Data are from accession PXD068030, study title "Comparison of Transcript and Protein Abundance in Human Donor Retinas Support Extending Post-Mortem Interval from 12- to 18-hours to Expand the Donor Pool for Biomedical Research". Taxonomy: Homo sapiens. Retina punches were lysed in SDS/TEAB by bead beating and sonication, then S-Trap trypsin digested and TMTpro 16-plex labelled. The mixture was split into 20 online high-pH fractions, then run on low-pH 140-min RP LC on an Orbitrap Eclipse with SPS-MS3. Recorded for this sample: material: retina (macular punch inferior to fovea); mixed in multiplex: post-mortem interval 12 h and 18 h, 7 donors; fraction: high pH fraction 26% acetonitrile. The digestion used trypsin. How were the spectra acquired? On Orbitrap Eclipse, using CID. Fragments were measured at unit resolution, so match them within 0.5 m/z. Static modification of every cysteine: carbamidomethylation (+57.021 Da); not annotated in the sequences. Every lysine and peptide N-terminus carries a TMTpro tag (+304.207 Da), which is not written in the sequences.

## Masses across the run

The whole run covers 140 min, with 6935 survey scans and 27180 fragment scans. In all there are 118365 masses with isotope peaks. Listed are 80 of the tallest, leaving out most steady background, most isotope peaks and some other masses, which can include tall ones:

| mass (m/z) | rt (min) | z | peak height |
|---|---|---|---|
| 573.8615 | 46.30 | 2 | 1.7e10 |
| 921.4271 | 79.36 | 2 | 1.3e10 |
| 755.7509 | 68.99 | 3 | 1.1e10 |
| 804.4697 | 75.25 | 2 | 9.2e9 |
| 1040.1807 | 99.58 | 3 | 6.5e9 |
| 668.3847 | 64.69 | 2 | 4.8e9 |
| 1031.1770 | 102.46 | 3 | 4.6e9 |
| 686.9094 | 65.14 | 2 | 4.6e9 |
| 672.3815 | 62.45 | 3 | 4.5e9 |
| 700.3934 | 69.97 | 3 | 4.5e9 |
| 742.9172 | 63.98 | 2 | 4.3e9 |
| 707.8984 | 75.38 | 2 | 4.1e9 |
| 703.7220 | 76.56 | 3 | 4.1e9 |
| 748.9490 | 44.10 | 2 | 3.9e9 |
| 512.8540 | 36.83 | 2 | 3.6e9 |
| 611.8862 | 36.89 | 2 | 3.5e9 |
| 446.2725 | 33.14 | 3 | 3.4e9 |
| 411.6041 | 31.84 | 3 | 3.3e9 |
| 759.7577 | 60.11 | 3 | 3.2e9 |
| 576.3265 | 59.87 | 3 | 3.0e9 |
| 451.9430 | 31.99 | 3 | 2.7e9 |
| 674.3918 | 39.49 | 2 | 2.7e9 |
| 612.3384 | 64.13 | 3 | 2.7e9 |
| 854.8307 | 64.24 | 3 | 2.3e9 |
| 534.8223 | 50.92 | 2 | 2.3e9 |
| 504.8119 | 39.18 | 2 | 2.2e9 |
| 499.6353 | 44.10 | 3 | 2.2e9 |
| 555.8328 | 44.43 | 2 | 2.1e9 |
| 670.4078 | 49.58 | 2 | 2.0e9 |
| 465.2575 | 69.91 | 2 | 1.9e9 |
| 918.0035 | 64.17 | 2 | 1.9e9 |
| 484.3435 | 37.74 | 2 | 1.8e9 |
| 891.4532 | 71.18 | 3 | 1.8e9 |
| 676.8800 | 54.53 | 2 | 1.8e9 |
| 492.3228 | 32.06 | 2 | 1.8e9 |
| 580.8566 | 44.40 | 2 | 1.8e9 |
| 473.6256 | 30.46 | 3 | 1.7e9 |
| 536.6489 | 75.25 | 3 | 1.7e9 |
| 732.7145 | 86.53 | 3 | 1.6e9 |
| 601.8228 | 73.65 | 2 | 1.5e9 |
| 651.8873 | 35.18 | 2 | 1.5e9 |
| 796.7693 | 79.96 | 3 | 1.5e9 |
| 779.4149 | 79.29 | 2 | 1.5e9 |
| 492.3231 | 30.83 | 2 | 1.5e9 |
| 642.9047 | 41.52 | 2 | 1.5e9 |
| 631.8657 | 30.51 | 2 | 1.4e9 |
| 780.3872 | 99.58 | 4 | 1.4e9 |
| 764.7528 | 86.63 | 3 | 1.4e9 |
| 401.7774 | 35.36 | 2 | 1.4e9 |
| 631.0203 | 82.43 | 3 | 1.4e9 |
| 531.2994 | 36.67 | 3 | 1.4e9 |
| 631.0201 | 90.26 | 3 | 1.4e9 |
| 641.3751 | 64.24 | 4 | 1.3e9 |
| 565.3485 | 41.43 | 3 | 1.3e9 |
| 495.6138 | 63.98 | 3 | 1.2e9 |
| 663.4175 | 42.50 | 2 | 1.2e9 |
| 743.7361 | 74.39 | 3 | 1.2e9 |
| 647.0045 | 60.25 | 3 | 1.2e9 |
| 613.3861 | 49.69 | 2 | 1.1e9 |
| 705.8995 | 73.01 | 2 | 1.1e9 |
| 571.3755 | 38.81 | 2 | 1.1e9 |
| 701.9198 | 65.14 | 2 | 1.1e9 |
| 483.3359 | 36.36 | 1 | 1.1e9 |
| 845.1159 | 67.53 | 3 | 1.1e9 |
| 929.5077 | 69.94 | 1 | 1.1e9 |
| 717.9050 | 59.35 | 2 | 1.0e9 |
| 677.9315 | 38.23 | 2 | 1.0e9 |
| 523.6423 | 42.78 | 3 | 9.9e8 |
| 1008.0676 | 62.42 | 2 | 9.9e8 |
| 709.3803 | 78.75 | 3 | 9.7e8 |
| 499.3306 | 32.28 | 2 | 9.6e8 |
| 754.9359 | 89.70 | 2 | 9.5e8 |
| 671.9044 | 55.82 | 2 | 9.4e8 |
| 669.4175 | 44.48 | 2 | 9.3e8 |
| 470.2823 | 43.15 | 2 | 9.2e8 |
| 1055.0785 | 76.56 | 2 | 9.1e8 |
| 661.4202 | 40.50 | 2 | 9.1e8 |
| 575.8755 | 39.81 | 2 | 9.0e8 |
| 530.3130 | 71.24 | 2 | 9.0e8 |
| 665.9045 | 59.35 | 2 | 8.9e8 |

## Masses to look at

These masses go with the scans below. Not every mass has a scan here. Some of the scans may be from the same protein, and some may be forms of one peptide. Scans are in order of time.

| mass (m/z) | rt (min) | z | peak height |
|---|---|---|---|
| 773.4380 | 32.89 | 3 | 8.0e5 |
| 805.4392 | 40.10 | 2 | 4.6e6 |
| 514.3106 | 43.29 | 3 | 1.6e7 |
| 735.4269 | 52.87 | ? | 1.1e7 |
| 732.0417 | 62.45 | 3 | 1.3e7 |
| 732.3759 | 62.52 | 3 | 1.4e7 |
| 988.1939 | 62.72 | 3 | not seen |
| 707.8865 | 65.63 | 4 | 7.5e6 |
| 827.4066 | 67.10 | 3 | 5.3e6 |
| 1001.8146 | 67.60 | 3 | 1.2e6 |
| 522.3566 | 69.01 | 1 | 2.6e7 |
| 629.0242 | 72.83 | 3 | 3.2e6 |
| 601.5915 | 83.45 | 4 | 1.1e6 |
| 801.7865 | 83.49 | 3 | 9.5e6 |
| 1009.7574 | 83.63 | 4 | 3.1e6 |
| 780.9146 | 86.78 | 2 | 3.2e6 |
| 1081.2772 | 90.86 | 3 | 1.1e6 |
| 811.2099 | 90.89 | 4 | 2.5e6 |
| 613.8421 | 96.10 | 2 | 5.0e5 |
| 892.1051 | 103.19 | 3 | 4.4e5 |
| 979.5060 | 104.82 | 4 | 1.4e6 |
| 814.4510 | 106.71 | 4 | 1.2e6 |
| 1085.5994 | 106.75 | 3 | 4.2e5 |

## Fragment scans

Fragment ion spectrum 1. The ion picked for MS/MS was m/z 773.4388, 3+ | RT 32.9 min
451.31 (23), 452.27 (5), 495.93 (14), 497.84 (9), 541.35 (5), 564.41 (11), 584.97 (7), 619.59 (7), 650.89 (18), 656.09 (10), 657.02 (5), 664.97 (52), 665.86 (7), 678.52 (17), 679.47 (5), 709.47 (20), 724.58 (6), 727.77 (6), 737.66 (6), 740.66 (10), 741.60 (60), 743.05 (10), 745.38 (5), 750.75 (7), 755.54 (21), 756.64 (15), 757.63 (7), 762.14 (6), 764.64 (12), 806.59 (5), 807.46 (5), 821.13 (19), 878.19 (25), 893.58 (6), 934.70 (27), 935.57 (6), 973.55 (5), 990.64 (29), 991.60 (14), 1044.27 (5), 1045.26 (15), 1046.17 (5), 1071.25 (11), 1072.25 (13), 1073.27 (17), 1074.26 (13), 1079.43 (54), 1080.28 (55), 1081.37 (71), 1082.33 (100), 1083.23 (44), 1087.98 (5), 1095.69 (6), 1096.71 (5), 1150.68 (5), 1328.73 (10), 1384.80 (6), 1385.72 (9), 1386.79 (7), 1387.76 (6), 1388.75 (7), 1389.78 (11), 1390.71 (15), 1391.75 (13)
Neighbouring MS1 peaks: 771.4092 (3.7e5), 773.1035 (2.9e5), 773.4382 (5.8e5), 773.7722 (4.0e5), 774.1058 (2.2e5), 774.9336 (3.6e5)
Peak annotations:
m/z 451.31: y1
m/z 452.27: y1 isotope
m/z 495.93: y6++
m/z 497.84: b3++
m/z 541.35: b4++
m/z 564.41: y2
m/z 584.97: b5++
m/z 619.59: y8++
m/z 656.09: b6-H2O++
m/z 664.97: b6++
m/z 678.52: y3
m/z 679.47: y3 isotope
m/z 709.47: a1
m/z 737.66: b1
m/z 806.59: y4
m/z 821.13: b9++
m/z 878.19: b10++
m/z 893.58: y5
m/z 934.70: b11++
m/z 973.55: y6-NH3
m/z 990.64: y6
m/z 991.60: y6 isotope
m/z 1081.37: b4
m/z 1328.73: b6
Assignment: KQESSCPSQNLK
Confidence: secure
Source protein: DCC-interacting protein 13-beta (APPL2, Q8NEU8)

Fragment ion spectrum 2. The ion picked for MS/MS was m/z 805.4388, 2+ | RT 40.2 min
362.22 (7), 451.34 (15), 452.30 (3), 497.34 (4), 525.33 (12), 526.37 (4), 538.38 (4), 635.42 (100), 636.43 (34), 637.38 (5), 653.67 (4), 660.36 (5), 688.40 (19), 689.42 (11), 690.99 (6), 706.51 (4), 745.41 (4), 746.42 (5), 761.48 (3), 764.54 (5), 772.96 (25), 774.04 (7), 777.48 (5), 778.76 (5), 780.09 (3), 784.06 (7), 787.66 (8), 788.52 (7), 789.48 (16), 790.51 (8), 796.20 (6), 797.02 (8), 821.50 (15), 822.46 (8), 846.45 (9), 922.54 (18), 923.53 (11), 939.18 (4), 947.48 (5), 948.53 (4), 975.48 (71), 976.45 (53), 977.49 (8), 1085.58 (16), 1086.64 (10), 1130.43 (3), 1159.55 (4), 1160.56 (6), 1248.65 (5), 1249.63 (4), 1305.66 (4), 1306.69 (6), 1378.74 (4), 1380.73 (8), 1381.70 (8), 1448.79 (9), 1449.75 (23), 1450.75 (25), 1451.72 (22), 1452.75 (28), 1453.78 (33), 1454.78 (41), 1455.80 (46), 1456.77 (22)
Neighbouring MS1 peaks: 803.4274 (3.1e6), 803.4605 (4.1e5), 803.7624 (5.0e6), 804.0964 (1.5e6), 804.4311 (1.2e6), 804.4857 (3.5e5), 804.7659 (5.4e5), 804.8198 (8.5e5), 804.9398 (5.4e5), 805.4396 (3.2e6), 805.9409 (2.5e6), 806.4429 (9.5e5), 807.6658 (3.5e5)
Peak annotations:
m/z 362.22: b1
m/z 451.34: y1
m/z 452.30: y1 isotope
m/z 497.34: a2
m/z 525.33: b2
m/z 526.37: b2 isotope
m/z 538.38: y2
m/z 635.42: y3
m/z 636.43: y3 isotope
m/z 660.36: a3
m/z 688.40: b3
m/z 689.42: b3 isotope
m/z 746.42: y4-H2O
m/z 761.48: a4
m/z 764.54: y4
m/z 789.48: b4
m/z 790.51: b4 isotope
m/z 821.50: y5
m/z 822.46: y5 isotope
m/z 846.45: b5
m/z 922.54: y6
m/z 923.53: y6 isotope
m/z 947.48: a6
m/z 975.48: b6
m/z 976.45: b6 isotope
m/z 1085.58: y7
m/z 1086.64: y7 isotope
m/z 1159.55: b8
m/z 1248.65: y8
m/z 1249.63: y8 isotope
Assignment: GYYTGEPSK
Confidence: secure
Source protein: Glutathione S-transferase 3, mitochondrial (MGST3, O14880)

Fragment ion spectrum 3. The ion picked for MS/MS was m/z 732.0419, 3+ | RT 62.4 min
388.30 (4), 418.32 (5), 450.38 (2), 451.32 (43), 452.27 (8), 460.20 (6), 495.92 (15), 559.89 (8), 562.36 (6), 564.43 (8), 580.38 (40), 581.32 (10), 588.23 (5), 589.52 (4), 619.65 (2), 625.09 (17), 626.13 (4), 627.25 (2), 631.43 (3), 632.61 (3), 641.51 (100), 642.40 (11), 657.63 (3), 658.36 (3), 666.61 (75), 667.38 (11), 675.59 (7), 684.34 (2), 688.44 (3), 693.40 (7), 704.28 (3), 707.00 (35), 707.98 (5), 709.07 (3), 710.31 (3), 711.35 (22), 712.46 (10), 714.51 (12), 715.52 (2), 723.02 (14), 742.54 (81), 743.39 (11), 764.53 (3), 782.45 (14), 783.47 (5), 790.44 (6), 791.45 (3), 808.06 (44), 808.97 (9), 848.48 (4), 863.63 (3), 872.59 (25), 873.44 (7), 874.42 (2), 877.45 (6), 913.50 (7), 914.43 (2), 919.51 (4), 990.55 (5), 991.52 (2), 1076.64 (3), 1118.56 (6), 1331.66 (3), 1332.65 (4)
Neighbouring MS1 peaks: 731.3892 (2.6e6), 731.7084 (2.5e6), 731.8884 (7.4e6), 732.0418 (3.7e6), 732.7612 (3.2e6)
Peak annotations:
m/z 451.32: y1
m/z 452.27: y1 isotope
m/z 495.92: b8++
m/z 559.89: b9++
m/z 562.36: y2-H2O
m/z 580.38: y2
m/z 581.32: y2 isotope
m/z 631.43: b4-H2O
m/z 641.51: b10++
m/z 693.40: y3-H2O
m/z 707.00: b11++
m/z 711.35: y3
m/z 712.46: y3 isotope
m/z 742.54: b12++
m/z 782.45: y4
m/z 783.47: y4 isotope
m/z 808.06: b13++
m/z 848.48: b6
m/z 872.59: b14++
m/z 913.50: y5
m/z 914.43: y5 isotope
m/z 919.51: b7
m/z 990.55: b8
m/z 991.52: b8 isotope
m/z 1076.64: y6
m/z 1118.56: b9
Assignment: GTDAAQAAQYMAMEK
Confidence: secure
Source protein: Sickle tail protein homolog (KIAA1217, Q5T5P2)

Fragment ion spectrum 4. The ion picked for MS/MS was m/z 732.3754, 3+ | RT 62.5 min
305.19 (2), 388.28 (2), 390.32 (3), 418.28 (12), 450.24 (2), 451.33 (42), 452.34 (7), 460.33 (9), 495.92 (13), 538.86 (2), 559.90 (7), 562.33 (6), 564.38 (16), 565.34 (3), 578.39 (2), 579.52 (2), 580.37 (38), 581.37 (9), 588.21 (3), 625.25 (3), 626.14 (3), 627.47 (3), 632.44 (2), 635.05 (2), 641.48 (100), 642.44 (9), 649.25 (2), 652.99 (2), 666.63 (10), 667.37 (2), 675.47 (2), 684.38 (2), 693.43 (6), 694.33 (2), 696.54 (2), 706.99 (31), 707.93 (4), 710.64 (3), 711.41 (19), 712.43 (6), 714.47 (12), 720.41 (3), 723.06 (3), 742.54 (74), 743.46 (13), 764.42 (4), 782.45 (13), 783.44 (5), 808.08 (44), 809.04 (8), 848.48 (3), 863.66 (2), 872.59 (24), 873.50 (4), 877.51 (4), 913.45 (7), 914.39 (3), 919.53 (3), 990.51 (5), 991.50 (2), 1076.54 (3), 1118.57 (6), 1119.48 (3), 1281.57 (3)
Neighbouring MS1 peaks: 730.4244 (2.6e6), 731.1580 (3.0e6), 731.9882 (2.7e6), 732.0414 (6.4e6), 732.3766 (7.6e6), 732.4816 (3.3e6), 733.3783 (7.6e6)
Peak annotations:
m/z 451.33: y1
m/z 452.34: y1 isotope
m/z 460.33: b7++
m/z 495.92: b8++
m/z 538.86: y6++
m/z 559.90: b9++
m/z 562.33: y2-H2O
m/z 578.39: b3
m/z 580.37: y2
m/z 581.37: y2 isotope
m/z 641.48: b10++
m/z 693.43: y3-H2O
m/z 706.99: b11++
m/z 711.41: y3
m/z 712.43: y3 isotope
m/z 720.41: b5
m/z 742.54: b12++
m/z 782.45: y4
m/z 783.44: y4 isotope
m/z 808.08: b13++
m/z 848.48: b6
m/z 872.59: b14++
m/z 913.45: y5
m/z 914.39: y5 isotope
m/z 919.53: b7
m/z 990.51: b8
m/z 991.50: b8 isotope
m/z 1076.54: y6
m/z 1118.57: b9
m/z 1119.48: b9 isotope
m/z 1281.57: b10
Assignment: GTDAAQAAQYMAMEK picked at isotope +1
Confidence: secure
Source protein: Sickle tail protein homolog (KIAA1217, Q5T5P2)

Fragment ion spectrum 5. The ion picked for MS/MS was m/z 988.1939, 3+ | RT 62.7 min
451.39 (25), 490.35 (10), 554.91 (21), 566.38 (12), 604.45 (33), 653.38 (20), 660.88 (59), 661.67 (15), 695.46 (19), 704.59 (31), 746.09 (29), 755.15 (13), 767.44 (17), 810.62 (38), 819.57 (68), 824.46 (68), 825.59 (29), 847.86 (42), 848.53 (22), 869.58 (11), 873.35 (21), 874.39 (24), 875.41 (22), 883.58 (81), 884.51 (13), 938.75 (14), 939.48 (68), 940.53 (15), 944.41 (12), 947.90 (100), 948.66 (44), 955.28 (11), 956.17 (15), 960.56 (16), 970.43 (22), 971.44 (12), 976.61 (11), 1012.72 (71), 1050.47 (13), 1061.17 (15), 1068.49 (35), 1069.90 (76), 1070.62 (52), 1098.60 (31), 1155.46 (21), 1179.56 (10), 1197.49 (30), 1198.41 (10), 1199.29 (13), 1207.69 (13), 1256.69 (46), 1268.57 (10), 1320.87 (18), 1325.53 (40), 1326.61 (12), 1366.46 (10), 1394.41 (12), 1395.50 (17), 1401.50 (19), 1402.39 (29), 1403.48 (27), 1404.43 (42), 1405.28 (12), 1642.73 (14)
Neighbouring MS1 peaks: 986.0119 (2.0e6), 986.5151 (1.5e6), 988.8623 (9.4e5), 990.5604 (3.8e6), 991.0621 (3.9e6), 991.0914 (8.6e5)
Peak annotations:
m/z 451.39: y1
m/z 490.35: b3++
m/z 554.91: b4++
m/z 566.38: y2
m/z 604.45: b5++
m/z 653.38: y3
m/z 660.88: b6++
m/z 704.59: b7++
m/z 755.15: b8++
m/z 767.44: y4
m/z 810.62: b9-H2O++
m/z 819.57: b9++
m/z 824.46: y5
m/z 825.59: y5 isotope
m/z 847.86: b10++
m/z 869.58: y14-H2O++
m/z 883.58: b11++
m/z 939.48: y6
m/z 940.53: y6 isotope
m/z 947.90: b12++
m/z 1012.72: b13++
m/z 1050.47: y7-H2O
m/z 1061.17: b14-H2O++
m/z 1068.49: y7
m/z 1069.90: b14++
m/z 1098.60: b15++
m/z 1155.46: b16++
m/z 1179.56: y8-H2O
m/z 1197.49: y8
m/z 1198.41: y8 isotope
m/z 1199.29: b17++
m/z 1207.69: b5
m/z 1256.69: b18++
m/z 1268.57: y9
m/z 1320.87: b6
m/z 1325.53: y10
m/z 1326.61: y10 isotope
m/z 1642.73: y13
Assignment: KLEEVLSTEGAEEN[+0.9840]GNSDK
Confidence: secure
Source protein: Protein phosphatase 1G (PPM1G, O15355)

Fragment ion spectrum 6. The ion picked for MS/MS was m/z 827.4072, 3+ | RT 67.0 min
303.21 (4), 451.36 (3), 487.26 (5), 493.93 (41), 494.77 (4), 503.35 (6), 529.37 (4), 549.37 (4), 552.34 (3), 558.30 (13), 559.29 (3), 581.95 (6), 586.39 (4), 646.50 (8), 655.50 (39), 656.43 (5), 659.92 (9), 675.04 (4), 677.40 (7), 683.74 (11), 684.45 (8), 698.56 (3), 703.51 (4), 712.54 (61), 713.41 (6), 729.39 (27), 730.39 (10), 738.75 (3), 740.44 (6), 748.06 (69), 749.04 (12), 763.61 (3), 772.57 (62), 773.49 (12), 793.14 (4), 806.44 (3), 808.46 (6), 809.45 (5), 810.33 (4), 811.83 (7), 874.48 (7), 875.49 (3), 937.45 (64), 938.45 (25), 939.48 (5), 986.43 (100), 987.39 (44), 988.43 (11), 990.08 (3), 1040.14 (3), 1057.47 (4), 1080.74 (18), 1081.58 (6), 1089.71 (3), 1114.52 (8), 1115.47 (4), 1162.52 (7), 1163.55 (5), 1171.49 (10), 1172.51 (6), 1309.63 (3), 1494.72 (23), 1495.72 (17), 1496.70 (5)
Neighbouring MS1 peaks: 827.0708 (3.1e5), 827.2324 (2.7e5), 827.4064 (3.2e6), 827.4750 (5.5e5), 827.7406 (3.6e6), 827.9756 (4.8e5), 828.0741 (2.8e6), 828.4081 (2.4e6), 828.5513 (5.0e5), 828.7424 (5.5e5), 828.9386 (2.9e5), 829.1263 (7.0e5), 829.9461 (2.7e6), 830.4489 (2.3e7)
Peak annotations:
m/z 303.21: y2
m/z 493.93: y8++
m/z 503.35: y4
m/z 529.37: y9++
m/z 549.37: b2
m/z 586.39: y11++
m/z 655.50: b8++
m/z 659.92: y12++
m/z 677.40: b3
m/z 683.74: b9++
m/z 703.51: b10-H2O++
m/z 712.54: b10++
m/z 729.39: y6
m/z 730.39: y6 isotope
m/z 748.06: b11++
m/z 772.57: y14++
m/z 808.46: b4
m/z 937.45: b5
m/z 938.45: b5 isotope
m/z 986.43: y8
m/z 987.39: y8 isotope
m/z 1040.14: b16++
m/z 1057.47: y9
m/z 1080.74: b17-H2O++
m/z 1089.71: b17++
m/z 1114.52: y10
m/z 1115.47: y10 isotope
m/z 1162.52: b7
m/z 1163.55: b7 isotope
m/z 1171.49: y11
m/z 1172.51: y11 isotope
m/z 1309.63: b8
m/z 1494.72: b11
m/z 1495.72: b11 isotope
Assignment: MIQMEPQFGGAPCPETVQR
Confidence: secure
Source protein: Spondin-1 (SPON1, Q9HCB6)

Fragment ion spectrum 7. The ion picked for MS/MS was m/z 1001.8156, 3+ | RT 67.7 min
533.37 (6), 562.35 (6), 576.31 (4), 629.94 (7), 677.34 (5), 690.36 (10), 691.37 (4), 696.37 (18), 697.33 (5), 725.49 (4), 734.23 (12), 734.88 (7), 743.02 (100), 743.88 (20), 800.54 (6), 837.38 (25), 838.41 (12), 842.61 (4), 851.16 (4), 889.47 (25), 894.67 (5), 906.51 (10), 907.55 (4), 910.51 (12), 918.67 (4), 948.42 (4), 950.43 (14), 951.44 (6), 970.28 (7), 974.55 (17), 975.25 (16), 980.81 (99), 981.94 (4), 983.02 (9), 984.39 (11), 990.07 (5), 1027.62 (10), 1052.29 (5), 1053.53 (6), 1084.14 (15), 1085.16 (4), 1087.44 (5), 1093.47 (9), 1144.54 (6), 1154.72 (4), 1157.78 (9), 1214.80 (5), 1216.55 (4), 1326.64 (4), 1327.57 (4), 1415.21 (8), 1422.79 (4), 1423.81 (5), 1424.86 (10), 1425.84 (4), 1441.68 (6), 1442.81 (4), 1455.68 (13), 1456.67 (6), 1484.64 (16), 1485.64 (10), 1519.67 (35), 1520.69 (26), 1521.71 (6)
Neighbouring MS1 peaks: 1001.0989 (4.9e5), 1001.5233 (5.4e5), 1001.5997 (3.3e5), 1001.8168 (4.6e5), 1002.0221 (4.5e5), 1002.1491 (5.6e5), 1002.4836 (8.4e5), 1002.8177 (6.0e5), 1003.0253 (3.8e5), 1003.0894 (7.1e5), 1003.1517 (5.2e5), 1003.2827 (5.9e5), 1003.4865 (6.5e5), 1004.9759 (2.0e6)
Peak annotations:
m/z 533.37: b2
m/z 576.31: y4
m/z 629.94: y10++
m/z 690.36: y5
m/z 691.37: y5 isotope
m/z 696.37: b3
m/z 697.33: b3 isotope
m/z 743.02: y12++
m/z 837.38: y6
m/z 838.41: y6 isotope
m/z 889.47: b5-NH3
m/z 906.51: b5
m/z 907.55: b5 isotope
m/z 950.43: y7
m/z 951.44: y7 isotope
m/z 1027.62: b15++
m/z 1053.53: b6
m/z 1084.14: b16++
m/z 1087.44: y8
m/z 1144.54: y9
m/z 1154.72: y19++
m/z 1157.78: b17++
m/z 1214.80: b18++
m/z 1216.55: b7
m/z 1415.21: b21++
m/z 1484.64: y12
m/z 1485.64: y12 isotope
m/z 1519.67: b10
m/z 1520.69: b10 isotope
Assignment: VEYPIM[+15.9949]YSTDPENGHIFNCIQR
Confidence: secure
Source protein: Glutathione S-transferase 3, mitochondrial (MGST3, O14880)

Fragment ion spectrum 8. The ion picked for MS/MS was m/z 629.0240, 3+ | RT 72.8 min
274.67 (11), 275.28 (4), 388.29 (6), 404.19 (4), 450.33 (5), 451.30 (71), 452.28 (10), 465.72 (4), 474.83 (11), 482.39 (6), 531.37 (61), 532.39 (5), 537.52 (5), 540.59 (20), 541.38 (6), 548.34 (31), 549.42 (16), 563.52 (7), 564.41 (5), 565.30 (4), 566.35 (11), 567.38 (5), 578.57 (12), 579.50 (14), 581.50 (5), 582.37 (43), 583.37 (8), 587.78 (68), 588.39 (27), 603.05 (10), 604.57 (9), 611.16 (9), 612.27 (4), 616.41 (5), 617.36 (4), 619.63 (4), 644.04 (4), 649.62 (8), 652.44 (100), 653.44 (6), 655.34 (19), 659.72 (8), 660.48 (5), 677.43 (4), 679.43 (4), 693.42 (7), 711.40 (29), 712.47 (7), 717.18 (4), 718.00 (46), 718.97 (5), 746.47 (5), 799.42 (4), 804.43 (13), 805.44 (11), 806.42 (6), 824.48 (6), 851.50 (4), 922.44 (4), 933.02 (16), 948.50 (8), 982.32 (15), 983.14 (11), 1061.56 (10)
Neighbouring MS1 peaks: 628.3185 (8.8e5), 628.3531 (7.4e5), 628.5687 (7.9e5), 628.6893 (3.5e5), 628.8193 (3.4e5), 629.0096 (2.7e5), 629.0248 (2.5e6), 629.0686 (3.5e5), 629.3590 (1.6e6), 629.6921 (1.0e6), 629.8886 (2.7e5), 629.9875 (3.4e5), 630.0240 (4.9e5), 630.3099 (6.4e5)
Peak annotations:
m/z 451.30: y1
m/z 452.28: y1 isotope
m/z 474.83: b6++
m/z 531.37: b7++
m/z 582.37: y2
m/z 583.37: y2 isotope
m/z 587.78: b8++
m/z 652.44: b9++
m/z 693.42: y3-H2O
m/z 711.40: y3
m/z 712.47: y3 isotope
m/z 718.00: b10++
m/z 746.47: b4
m/z 824.48: y4
m/z 948.50: b6
m/z 1061.56: b7
Assignment: EALQSDLLEMK
Confidence: secure
Source protein: GRIP and coiled-coil domain-containing protein 2 (GCC2, Q8IWJ2)

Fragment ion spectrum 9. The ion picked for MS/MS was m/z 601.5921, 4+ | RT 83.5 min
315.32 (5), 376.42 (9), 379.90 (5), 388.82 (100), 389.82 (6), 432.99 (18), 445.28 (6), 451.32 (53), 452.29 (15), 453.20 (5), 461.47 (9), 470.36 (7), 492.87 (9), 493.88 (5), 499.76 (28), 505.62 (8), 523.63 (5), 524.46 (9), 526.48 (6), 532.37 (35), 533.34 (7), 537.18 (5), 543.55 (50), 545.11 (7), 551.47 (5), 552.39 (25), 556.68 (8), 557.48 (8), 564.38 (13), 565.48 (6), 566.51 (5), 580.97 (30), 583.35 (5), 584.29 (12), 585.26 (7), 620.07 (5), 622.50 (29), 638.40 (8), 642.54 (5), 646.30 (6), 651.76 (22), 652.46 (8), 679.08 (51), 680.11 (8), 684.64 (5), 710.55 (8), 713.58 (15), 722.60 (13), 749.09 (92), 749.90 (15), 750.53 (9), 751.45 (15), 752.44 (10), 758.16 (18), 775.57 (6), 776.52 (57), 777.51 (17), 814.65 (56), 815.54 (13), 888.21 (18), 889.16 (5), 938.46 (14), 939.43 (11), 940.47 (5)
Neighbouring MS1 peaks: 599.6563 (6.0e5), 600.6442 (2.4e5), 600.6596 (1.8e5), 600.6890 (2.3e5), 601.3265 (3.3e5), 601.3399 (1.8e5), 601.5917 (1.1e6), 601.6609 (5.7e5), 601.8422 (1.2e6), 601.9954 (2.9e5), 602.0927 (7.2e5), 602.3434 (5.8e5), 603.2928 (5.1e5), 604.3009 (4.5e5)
Peak annotations:
m/z 388.82: y4++
m/z 445.28: y5++
m/z 451.32: y1
m/z 452.29: y1 isotope
m/z 524.46: y7++
m/z 532.37: b2
m/z 533.34: b2 isotope
m/z 564.38: y2
m/z 565.48: y2 isotope
m/z 580.97: y8++
m/z 622.50: b8++
m/z 646.30: y9++
m/z 679.08: b9++
m/z 710.55: y10++
m/z 713.58: b10-H2O++
m/z 722.60: b10++
m/z 749.09: b11-H2O++
m/z 758.16: b11++
m/z 776.52: y4
m/z 777.51: y4 isotope
m/z 814.65: b12++
m/z 888.21: y13++
Assignment: NLPPEEQMISALPDIK
Confidence: secure
Source protein: Protein phosphatase 1G (PPM1G, O15355)

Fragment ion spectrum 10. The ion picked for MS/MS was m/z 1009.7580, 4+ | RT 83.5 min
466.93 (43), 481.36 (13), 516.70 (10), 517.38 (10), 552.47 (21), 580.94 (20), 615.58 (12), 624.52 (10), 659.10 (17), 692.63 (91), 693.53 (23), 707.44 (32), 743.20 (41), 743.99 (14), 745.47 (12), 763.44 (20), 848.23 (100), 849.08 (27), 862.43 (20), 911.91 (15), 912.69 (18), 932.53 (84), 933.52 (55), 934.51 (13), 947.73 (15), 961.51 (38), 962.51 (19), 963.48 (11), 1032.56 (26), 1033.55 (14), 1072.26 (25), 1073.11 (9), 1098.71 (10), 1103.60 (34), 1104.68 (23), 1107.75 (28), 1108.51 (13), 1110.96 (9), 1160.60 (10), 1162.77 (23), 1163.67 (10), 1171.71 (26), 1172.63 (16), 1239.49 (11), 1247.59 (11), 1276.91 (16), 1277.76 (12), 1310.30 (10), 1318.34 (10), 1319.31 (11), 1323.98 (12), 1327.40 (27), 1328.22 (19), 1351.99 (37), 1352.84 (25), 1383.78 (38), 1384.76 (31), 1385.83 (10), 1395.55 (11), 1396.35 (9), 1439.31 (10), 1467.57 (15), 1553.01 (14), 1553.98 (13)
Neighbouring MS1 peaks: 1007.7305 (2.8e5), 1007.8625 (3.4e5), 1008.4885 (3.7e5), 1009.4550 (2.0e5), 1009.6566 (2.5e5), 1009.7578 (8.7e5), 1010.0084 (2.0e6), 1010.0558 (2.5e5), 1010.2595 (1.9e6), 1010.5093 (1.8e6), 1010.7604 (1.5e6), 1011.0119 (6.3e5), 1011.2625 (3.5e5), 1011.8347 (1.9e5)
Peak annotations:
m/z 466.93: y9++
m/z 692.63: y14++
m/z 707.44: y6
m/z 743.20: y15++
m/z 848.23: y17++
m/z 862.43: b5
m/z 911.91: y18++
m/z 932.53: y9
m/z 933.52: y9 isotope
m/z 947.73: y19++
m/z 961.51: b6
m/z 962.51: b6 isotope
m/z 1032.56: b7
m/z 1033.55: b7 isotope
m/z 1072.26: b18++
m/z 1098.71: b19-H2O++
m/z 1103.60: b8
m/z 1104.68: b8 isotope
m/z 1107.75: b19++
m/z 1160.60: b9
m/z 1162.77: b20-H2O++
m/z 1171.71: b20++
m/z 1247.59: b10
m/z 1276.91: b22++
m/z 1318.34: b23-H2O++
m/z 1327.40: b23++
m/z 1351.99: y26++
m/z 1383.78: y14
m/z 1384.76: y14 isotope
m/z 1467.57: y29++
m/z 1553.01: b28++
Assignment: GSYSYVAAGSSGNDYDLMAQPITPGPSIPGAPQPIPR
Confidence: probable
Source protein: Lysine-specific histone demethylase 1A (KDM1A, O60341)

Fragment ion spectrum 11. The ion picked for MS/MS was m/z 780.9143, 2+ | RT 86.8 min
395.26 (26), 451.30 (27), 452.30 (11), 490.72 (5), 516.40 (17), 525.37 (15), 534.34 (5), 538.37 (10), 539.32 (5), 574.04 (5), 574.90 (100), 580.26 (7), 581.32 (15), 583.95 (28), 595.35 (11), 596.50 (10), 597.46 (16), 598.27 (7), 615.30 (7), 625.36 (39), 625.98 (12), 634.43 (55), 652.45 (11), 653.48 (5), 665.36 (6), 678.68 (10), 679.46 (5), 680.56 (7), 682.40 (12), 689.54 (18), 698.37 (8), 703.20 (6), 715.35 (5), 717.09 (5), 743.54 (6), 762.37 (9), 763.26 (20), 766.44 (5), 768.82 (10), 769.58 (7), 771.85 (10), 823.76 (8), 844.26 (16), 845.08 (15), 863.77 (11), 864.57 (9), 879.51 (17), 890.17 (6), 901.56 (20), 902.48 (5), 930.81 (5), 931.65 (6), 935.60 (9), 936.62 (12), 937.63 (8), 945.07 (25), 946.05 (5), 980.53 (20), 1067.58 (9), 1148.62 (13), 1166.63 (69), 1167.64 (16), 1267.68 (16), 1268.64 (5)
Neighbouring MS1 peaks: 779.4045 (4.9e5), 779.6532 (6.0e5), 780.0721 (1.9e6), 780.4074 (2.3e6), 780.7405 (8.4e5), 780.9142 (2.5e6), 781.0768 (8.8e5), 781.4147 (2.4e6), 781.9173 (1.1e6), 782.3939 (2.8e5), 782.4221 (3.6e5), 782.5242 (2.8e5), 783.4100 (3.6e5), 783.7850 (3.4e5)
Peak annotations:
m/z 395.26: y3
m/z 581.32: y5
m/z 665.36: y6-NH3
m/z 682.40: y6
m/z 766.44: b4
m/z 771.85: p-H2O++
m/z 879.51: b5
m/z 980.53: b6
m/z 1067.58: b7
m/z 1148.62: b8-H2O
m/z 1166.63: b8
m/z 1167.64: b8 isotope
m/z 1267.68: b9
m/z 1268.64: b9 isotope
Assignment: ANFELTSVTQF
Confidence: secure
Source protein: DCC-interacting protein 13-beta (APPL2, Q8NEU8)

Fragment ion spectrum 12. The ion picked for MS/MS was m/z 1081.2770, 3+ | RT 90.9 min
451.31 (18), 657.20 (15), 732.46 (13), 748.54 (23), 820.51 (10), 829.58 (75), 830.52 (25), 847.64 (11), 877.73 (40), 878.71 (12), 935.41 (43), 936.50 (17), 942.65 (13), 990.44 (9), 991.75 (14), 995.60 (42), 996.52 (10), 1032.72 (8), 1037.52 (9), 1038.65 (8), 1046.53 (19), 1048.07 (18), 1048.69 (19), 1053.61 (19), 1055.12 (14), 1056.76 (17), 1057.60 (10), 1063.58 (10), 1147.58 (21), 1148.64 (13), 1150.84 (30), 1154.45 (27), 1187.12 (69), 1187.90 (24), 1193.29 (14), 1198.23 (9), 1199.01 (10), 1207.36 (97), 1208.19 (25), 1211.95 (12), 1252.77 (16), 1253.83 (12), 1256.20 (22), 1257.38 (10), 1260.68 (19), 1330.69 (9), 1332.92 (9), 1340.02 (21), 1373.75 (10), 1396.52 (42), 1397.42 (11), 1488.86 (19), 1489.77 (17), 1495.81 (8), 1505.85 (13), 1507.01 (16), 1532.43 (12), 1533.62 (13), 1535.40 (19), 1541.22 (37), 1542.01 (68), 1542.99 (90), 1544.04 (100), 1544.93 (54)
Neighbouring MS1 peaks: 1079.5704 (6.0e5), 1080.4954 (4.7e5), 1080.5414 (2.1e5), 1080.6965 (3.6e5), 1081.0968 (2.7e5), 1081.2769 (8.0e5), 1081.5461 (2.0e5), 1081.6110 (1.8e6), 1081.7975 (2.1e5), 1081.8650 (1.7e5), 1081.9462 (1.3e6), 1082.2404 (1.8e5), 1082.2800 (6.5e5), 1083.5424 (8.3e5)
Peak annotations:
m/z 451.31: y1
m/z 732.46: y4
m/z 748.54: y11++
m/z 820.51: b5
m/z 829.58: y5
m/z 830.52: y5 isotope
m/z 877.73: y13++
m/z 935.41: b6 or y14++
m/z 942.65: y6
m/z 991.75: y15++
m/z 995.60: b15++
m/z 1048.07: y16++
m/z 1056.76: y7
m/z 1057.60: y7 isotope
m/z 1147.58: b8
m/z 1148.64: b8 isotope
m/z 1150.84: b18++
m/z 1154.45: y18++
m/z 1198.23: b19-H2O++
m/z 1207.36: b19++
m/z 1211.95: y19++
m/z 1252.77: y9
m/z 1253.83: y9 isotope
m/z 1260.68: b9
m/z 1330.69: b22-H2O++
m/z 1332.92: y21++
m/z 1340.02: b22++
m/z 1373.75: b10
m/z 1396.52: b23++
m/z 1488.86: b11
m/z 1489.77: b11 isotope
m/z 1495.81: y11
Assignment: GSEIEDLVLLDEESRPVNLPPALK
Confidence: secure
Source protein: CDKN2A-interacting protein (CDKN2AIP, Q9NXV6)

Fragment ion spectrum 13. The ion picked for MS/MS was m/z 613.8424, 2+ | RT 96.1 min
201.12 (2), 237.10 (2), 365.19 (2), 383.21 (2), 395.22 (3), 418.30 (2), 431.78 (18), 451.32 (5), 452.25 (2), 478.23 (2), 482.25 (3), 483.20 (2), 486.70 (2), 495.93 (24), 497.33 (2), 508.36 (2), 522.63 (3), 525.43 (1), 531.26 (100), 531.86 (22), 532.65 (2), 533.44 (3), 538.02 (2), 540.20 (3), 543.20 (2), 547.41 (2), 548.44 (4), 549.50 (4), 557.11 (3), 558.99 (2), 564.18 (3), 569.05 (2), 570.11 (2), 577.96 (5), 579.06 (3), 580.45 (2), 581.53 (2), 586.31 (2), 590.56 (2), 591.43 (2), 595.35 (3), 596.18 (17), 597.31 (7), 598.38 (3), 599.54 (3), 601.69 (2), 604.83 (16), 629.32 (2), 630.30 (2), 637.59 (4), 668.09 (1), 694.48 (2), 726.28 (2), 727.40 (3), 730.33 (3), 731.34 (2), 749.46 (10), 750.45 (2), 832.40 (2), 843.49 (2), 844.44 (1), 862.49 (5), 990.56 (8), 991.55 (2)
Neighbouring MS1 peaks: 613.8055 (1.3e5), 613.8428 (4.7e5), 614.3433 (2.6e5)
Peak annotations:
m/z 237.10: y2
m/z 478.23: y4
m/z 531.26: b2-H2O
m/z 549.50: b2
m/z 604.83: p-H2O++
m/z 749.46: b4
m/z 750.45: b4 isotope
m/z 862.49: b5
m/z 990.56: b6
m/z 991.55: b6 isotope
Assignment: IMAELQAF
Confidence: secure
Source protein: Sickle tail protein homolog (KIAA1217, Q5T5P2)

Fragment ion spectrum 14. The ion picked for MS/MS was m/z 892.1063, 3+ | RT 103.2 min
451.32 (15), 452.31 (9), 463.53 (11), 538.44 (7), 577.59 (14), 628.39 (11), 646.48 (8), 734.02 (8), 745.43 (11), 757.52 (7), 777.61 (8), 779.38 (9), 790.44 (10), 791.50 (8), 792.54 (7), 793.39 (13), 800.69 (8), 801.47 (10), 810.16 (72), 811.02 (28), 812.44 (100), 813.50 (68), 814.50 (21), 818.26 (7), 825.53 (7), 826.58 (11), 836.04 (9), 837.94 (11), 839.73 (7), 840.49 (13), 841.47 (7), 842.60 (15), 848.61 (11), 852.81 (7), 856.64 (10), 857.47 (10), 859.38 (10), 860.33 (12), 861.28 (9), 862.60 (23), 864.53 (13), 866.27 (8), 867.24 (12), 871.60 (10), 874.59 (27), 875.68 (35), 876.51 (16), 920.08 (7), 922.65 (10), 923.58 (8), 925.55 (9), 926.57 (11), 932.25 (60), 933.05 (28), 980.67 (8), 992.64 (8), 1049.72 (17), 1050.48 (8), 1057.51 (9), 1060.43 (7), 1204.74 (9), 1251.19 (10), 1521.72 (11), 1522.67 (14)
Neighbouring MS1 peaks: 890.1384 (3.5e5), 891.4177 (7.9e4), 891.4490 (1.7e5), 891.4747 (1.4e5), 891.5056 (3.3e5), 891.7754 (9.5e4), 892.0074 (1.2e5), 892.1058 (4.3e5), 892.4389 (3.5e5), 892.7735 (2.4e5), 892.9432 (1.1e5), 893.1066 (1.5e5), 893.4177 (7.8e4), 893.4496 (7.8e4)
Peak annotations:
m/z 463.53: y8++
m/z 577.59: y10++
m/z 628.39: y5
m/z 646.48: b8++
m/z 810.16: b11++
m/z 812.44: y7
m/z 813.50: y7 isotope
m/z 867.24: y15++
m/z 875.68: b12++
m/z 925.55: y8
m/z 932.25: b13++
m/z 980.67: b14++
m/z 1057.51: b6
m/z 1204.74: b7
m/z 1521.72: b10
Assignment: FLFETDFSDDPMLPSPDQLR
Confidence: probable
Source protein: 1-phosphatidylinositol 4,5-bisphosphate phosphodiesterase epsilon-1 (PLCE1, Q9P212)

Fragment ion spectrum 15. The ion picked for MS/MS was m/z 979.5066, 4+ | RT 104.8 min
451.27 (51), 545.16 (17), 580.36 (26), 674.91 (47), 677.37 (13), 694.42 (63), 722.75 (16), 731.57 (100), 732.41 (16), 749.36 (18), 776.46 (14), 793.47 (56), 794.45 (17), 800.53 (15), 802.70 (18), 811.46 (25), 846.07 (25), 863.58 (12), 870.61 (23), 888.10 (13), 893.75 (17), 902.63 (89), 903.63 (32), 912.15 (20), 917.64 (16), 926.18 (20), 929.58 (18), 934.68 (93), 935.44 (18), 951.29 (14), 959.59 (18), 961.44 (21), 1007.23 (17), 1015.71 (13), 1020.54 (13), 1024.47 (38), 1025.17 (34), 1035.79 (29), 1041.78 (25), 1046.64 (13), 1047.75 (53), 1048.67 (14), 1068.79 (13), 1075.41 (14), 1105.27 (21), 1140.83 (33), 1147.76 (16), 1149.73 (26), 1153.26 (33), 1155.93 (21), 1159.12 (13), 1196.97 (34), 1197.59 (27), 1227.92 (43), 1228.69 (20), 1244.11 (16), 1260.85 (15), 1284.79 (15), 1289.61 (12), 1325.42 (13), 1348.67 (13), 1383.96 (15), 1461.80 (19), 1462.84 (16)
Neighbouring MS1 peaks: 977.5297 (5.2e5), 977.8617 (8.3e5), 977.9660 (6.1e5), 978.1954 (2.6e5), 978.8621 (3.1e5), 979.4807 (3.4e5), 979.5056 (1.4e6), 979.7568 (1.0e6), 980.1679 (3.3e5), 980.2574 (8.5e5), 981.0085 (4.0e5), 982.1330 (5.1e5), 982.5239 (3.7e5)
Peak annotations:
m/z 451.27: y1
m/z 580.36: y2
m/z 674.91: b10++
m/z 677.37: y3-NH3
m/z 694.42: y3
m/z 749.36: b5
m/z 776.46: y4-NH3
m/z 793.47: y4
m/z 794.45: y4 isotope
m/z 863.58: b6
m/z 870.61: y12++
m/z 902.63: b14-H2O++
m/z 934.68: y13++
m/z 1015.71: b16-H2O++
m/z 1020.54: y6
m/z 1024.47: b16++
m/z 1047.75: y15++
m/z 1147.76: y17++
m/z 1149.73: y7
m/z 1153.26: b18++
m/z 1227.92: y18++
m/z 1260.85: b20++
m/z 1348.67: b10
m/z 1383.96: b22++
m/z 1461.80: b11
Assignment: ATSNANQDNQICSILLQENTFVEQVVNEK
Confidence: secure
Source protein: GRIP and coiled-coil domain-containing protein 2 (GCC2, Q8IWJ2)

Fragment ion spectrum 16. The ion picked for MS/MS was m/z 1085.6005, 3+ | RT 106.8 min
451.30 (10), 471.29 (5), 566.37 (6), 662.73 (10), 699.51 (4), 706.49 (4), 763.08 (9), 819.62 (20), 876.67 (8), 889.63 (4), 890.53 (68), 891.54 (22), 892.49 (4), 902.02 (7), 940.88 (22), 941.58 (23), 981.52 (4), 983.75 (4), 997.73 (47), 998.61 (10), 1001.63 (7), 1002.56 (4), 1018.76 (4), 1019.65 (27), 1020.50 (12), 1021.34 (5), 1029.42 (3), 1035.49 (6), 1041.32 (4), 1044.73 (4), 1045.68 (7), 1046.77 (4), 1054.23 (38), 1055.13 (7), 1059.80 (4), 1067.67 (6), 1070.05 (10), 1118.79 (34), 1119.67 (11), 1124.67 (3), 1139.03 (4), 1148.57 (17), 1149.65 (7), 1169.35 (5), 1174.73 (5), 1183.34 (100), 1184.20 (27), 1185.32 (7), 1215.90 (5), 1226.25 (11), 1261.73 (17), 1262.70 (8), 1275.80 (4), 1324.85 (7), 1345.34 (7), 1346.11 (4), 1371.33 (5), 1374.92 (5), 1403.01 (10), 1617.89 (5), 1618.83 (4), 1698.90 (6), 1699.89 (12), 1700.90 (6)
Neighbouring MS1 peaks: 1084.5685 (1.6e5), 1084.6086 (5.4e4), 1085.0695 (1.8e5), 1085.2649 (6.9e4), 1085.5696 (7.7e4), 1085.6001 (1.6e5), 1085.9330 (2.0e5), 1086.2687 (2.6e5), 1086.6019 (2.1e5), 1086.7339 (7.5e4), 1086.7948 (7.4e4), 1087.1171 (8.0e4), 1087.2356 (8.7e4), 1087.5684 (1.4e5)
Peak annotations:
m/z 451.30: y1
m/z 566.37: y2
m/z 662.73: b6++
m/z 706.49: b7++
m/z 763.08: b8++
m/z 819.62: b9++
m/z 876.67: b10++
m/z 890.53: y5
m/z 891.54: y5 isotope
m/z 940.88: b11++
m/z 981.52: b3
m/z 997.73: b12++
m/z 1001.63: y6-H2O
m/z 1019.65: y6
m/z 1020.50: y6 isotope
m/z 1054.23: b13++
m/z 1118.79: b14++
m/z 1148.57: y7
m/z 1149.65: y7 isotope
m/z 1183.34: b15++
m/z 1261.73: y8
m/z 1262.70: y8 isotope
m/z 1324.85: b6
m/z 1345.34: b18++
m/z 1374.92: y9
m/z 1403.01: b19++
m/z 1617.89: y11
m/z 1618.83: y11 isotope
Assignment: KEDDLDSLINEILEEPNLDK
Confidence: secure
Source protein: Cilia- and flagella-associated protein 418 (CFAP418, Q96NL8)

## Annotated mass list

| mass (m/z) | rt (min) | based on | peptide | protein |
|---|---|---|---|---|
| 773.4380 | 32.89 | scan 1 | KQESSCPSQNLK | APPL2 |
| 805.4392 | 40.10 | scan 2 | GYYTGEPSK | MGST3 |
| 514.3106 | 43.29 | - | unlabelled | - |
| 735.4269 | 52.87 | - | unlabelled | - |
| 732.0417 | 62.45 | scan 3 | GTDAAQAAQYMAMEK | KIAA1217 |
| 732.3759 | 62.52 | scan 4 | GTDAAQAAQYMAMEK picked at isotope +1 | KIAA1217 |
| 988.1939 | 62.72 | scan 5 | KLEEVLSTEGAEEN[+0.9840]GNSDK | PPM1G |
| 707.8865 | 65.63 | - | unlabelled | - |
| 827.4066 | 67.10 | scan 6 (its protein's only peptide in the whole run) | MIQMEPQFGGAPCPETVQR | SPON1 (rests on one peptide) |
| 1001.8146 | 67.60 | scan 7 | VEYPIM[+15.9949]YSTDPENGHIFNCIQR | MGST3 |
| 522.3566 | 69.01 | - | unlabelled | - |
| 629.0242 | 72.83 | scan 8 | EALQSDLLEMK | GCC2 |
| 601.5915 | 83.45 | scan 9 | NLPPEEQMISALPDIK | PPM1G |
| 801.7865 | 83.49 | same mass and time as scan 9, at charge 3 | NLPPEEQMISALPDIK | PPM1G |
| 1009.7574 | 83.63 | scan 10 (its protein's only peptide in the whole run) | GSYSYVAAGSSGNDYDLMAQPITPGPSIPGAPQPIPR | KDM1A (rests on one peptide) |
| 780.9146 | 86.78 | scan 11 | ANFELTSVTQF | APPL2 |
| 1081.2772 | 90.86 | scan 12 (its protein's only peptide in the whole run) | GSEIEDLVLLDEESRPVNLPPALK | CDKN2AIP (rests on one peptide) |
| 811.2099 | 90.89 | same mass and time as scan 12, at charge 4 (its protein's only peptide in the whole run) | GSEIEDLVLLDEESRPVNLPPALK | CDKN2AIP (rests on one peptide) |
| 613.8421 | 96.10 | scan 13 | IMAELQAF | KIAA1217 |
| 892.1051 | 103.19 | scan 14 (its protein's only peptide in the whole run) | FLFETDFSDDPMLPSPDQLR | PLCE1 (rests on one peptide) |
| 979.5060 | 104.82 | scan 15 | ATSNANQDNQICSILLQENTFVEQVVNEK | GCC2 |
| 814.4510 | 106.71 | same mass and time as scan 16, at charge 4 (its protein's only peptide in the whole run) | KEDDLDSLINEILEEPNLDK | CFAP418 (rests on one peptide) |
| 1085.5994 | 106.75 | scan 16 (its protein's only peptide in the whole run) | KEDDLDSLINEILEEPNLDK | CFAP418 (rests on one peptide) |

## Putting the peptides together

- Scans 1 and 11: 2 peptides of DCC-interacting protein 13-beta (APPL2, Q8NEU8). These scans cover residues 407-418 and 556-566 of its 664 residues.
- Scans 2 and 7: 2 peptides of Glutathione S-transferase 3, mitochondrial (MGST3, O14880). These scans cover residues 38-59 and 103-111 of its 152 residues.
- Scans 3, 4 and 13: 2 peptides of Sickle tail protein homolog (KIAA1217, Q5T5P2). These scans cover residues 828-842 and 1133-1140 of its 1943 residues.
- Scans 5 and 9: 2 peptides of Protein phosphatase 1G (PPM1G, O15355). These scans cover residues 410-425 and 521-539 of its 546 residues.
- Scans 8 and 15: 2 peptides of GRIP and coiled-coil domain-containing protein 2 (GCC2, Q8IWJ2). These scans cover residues 305-333 and 855-865 of its 1684 residues.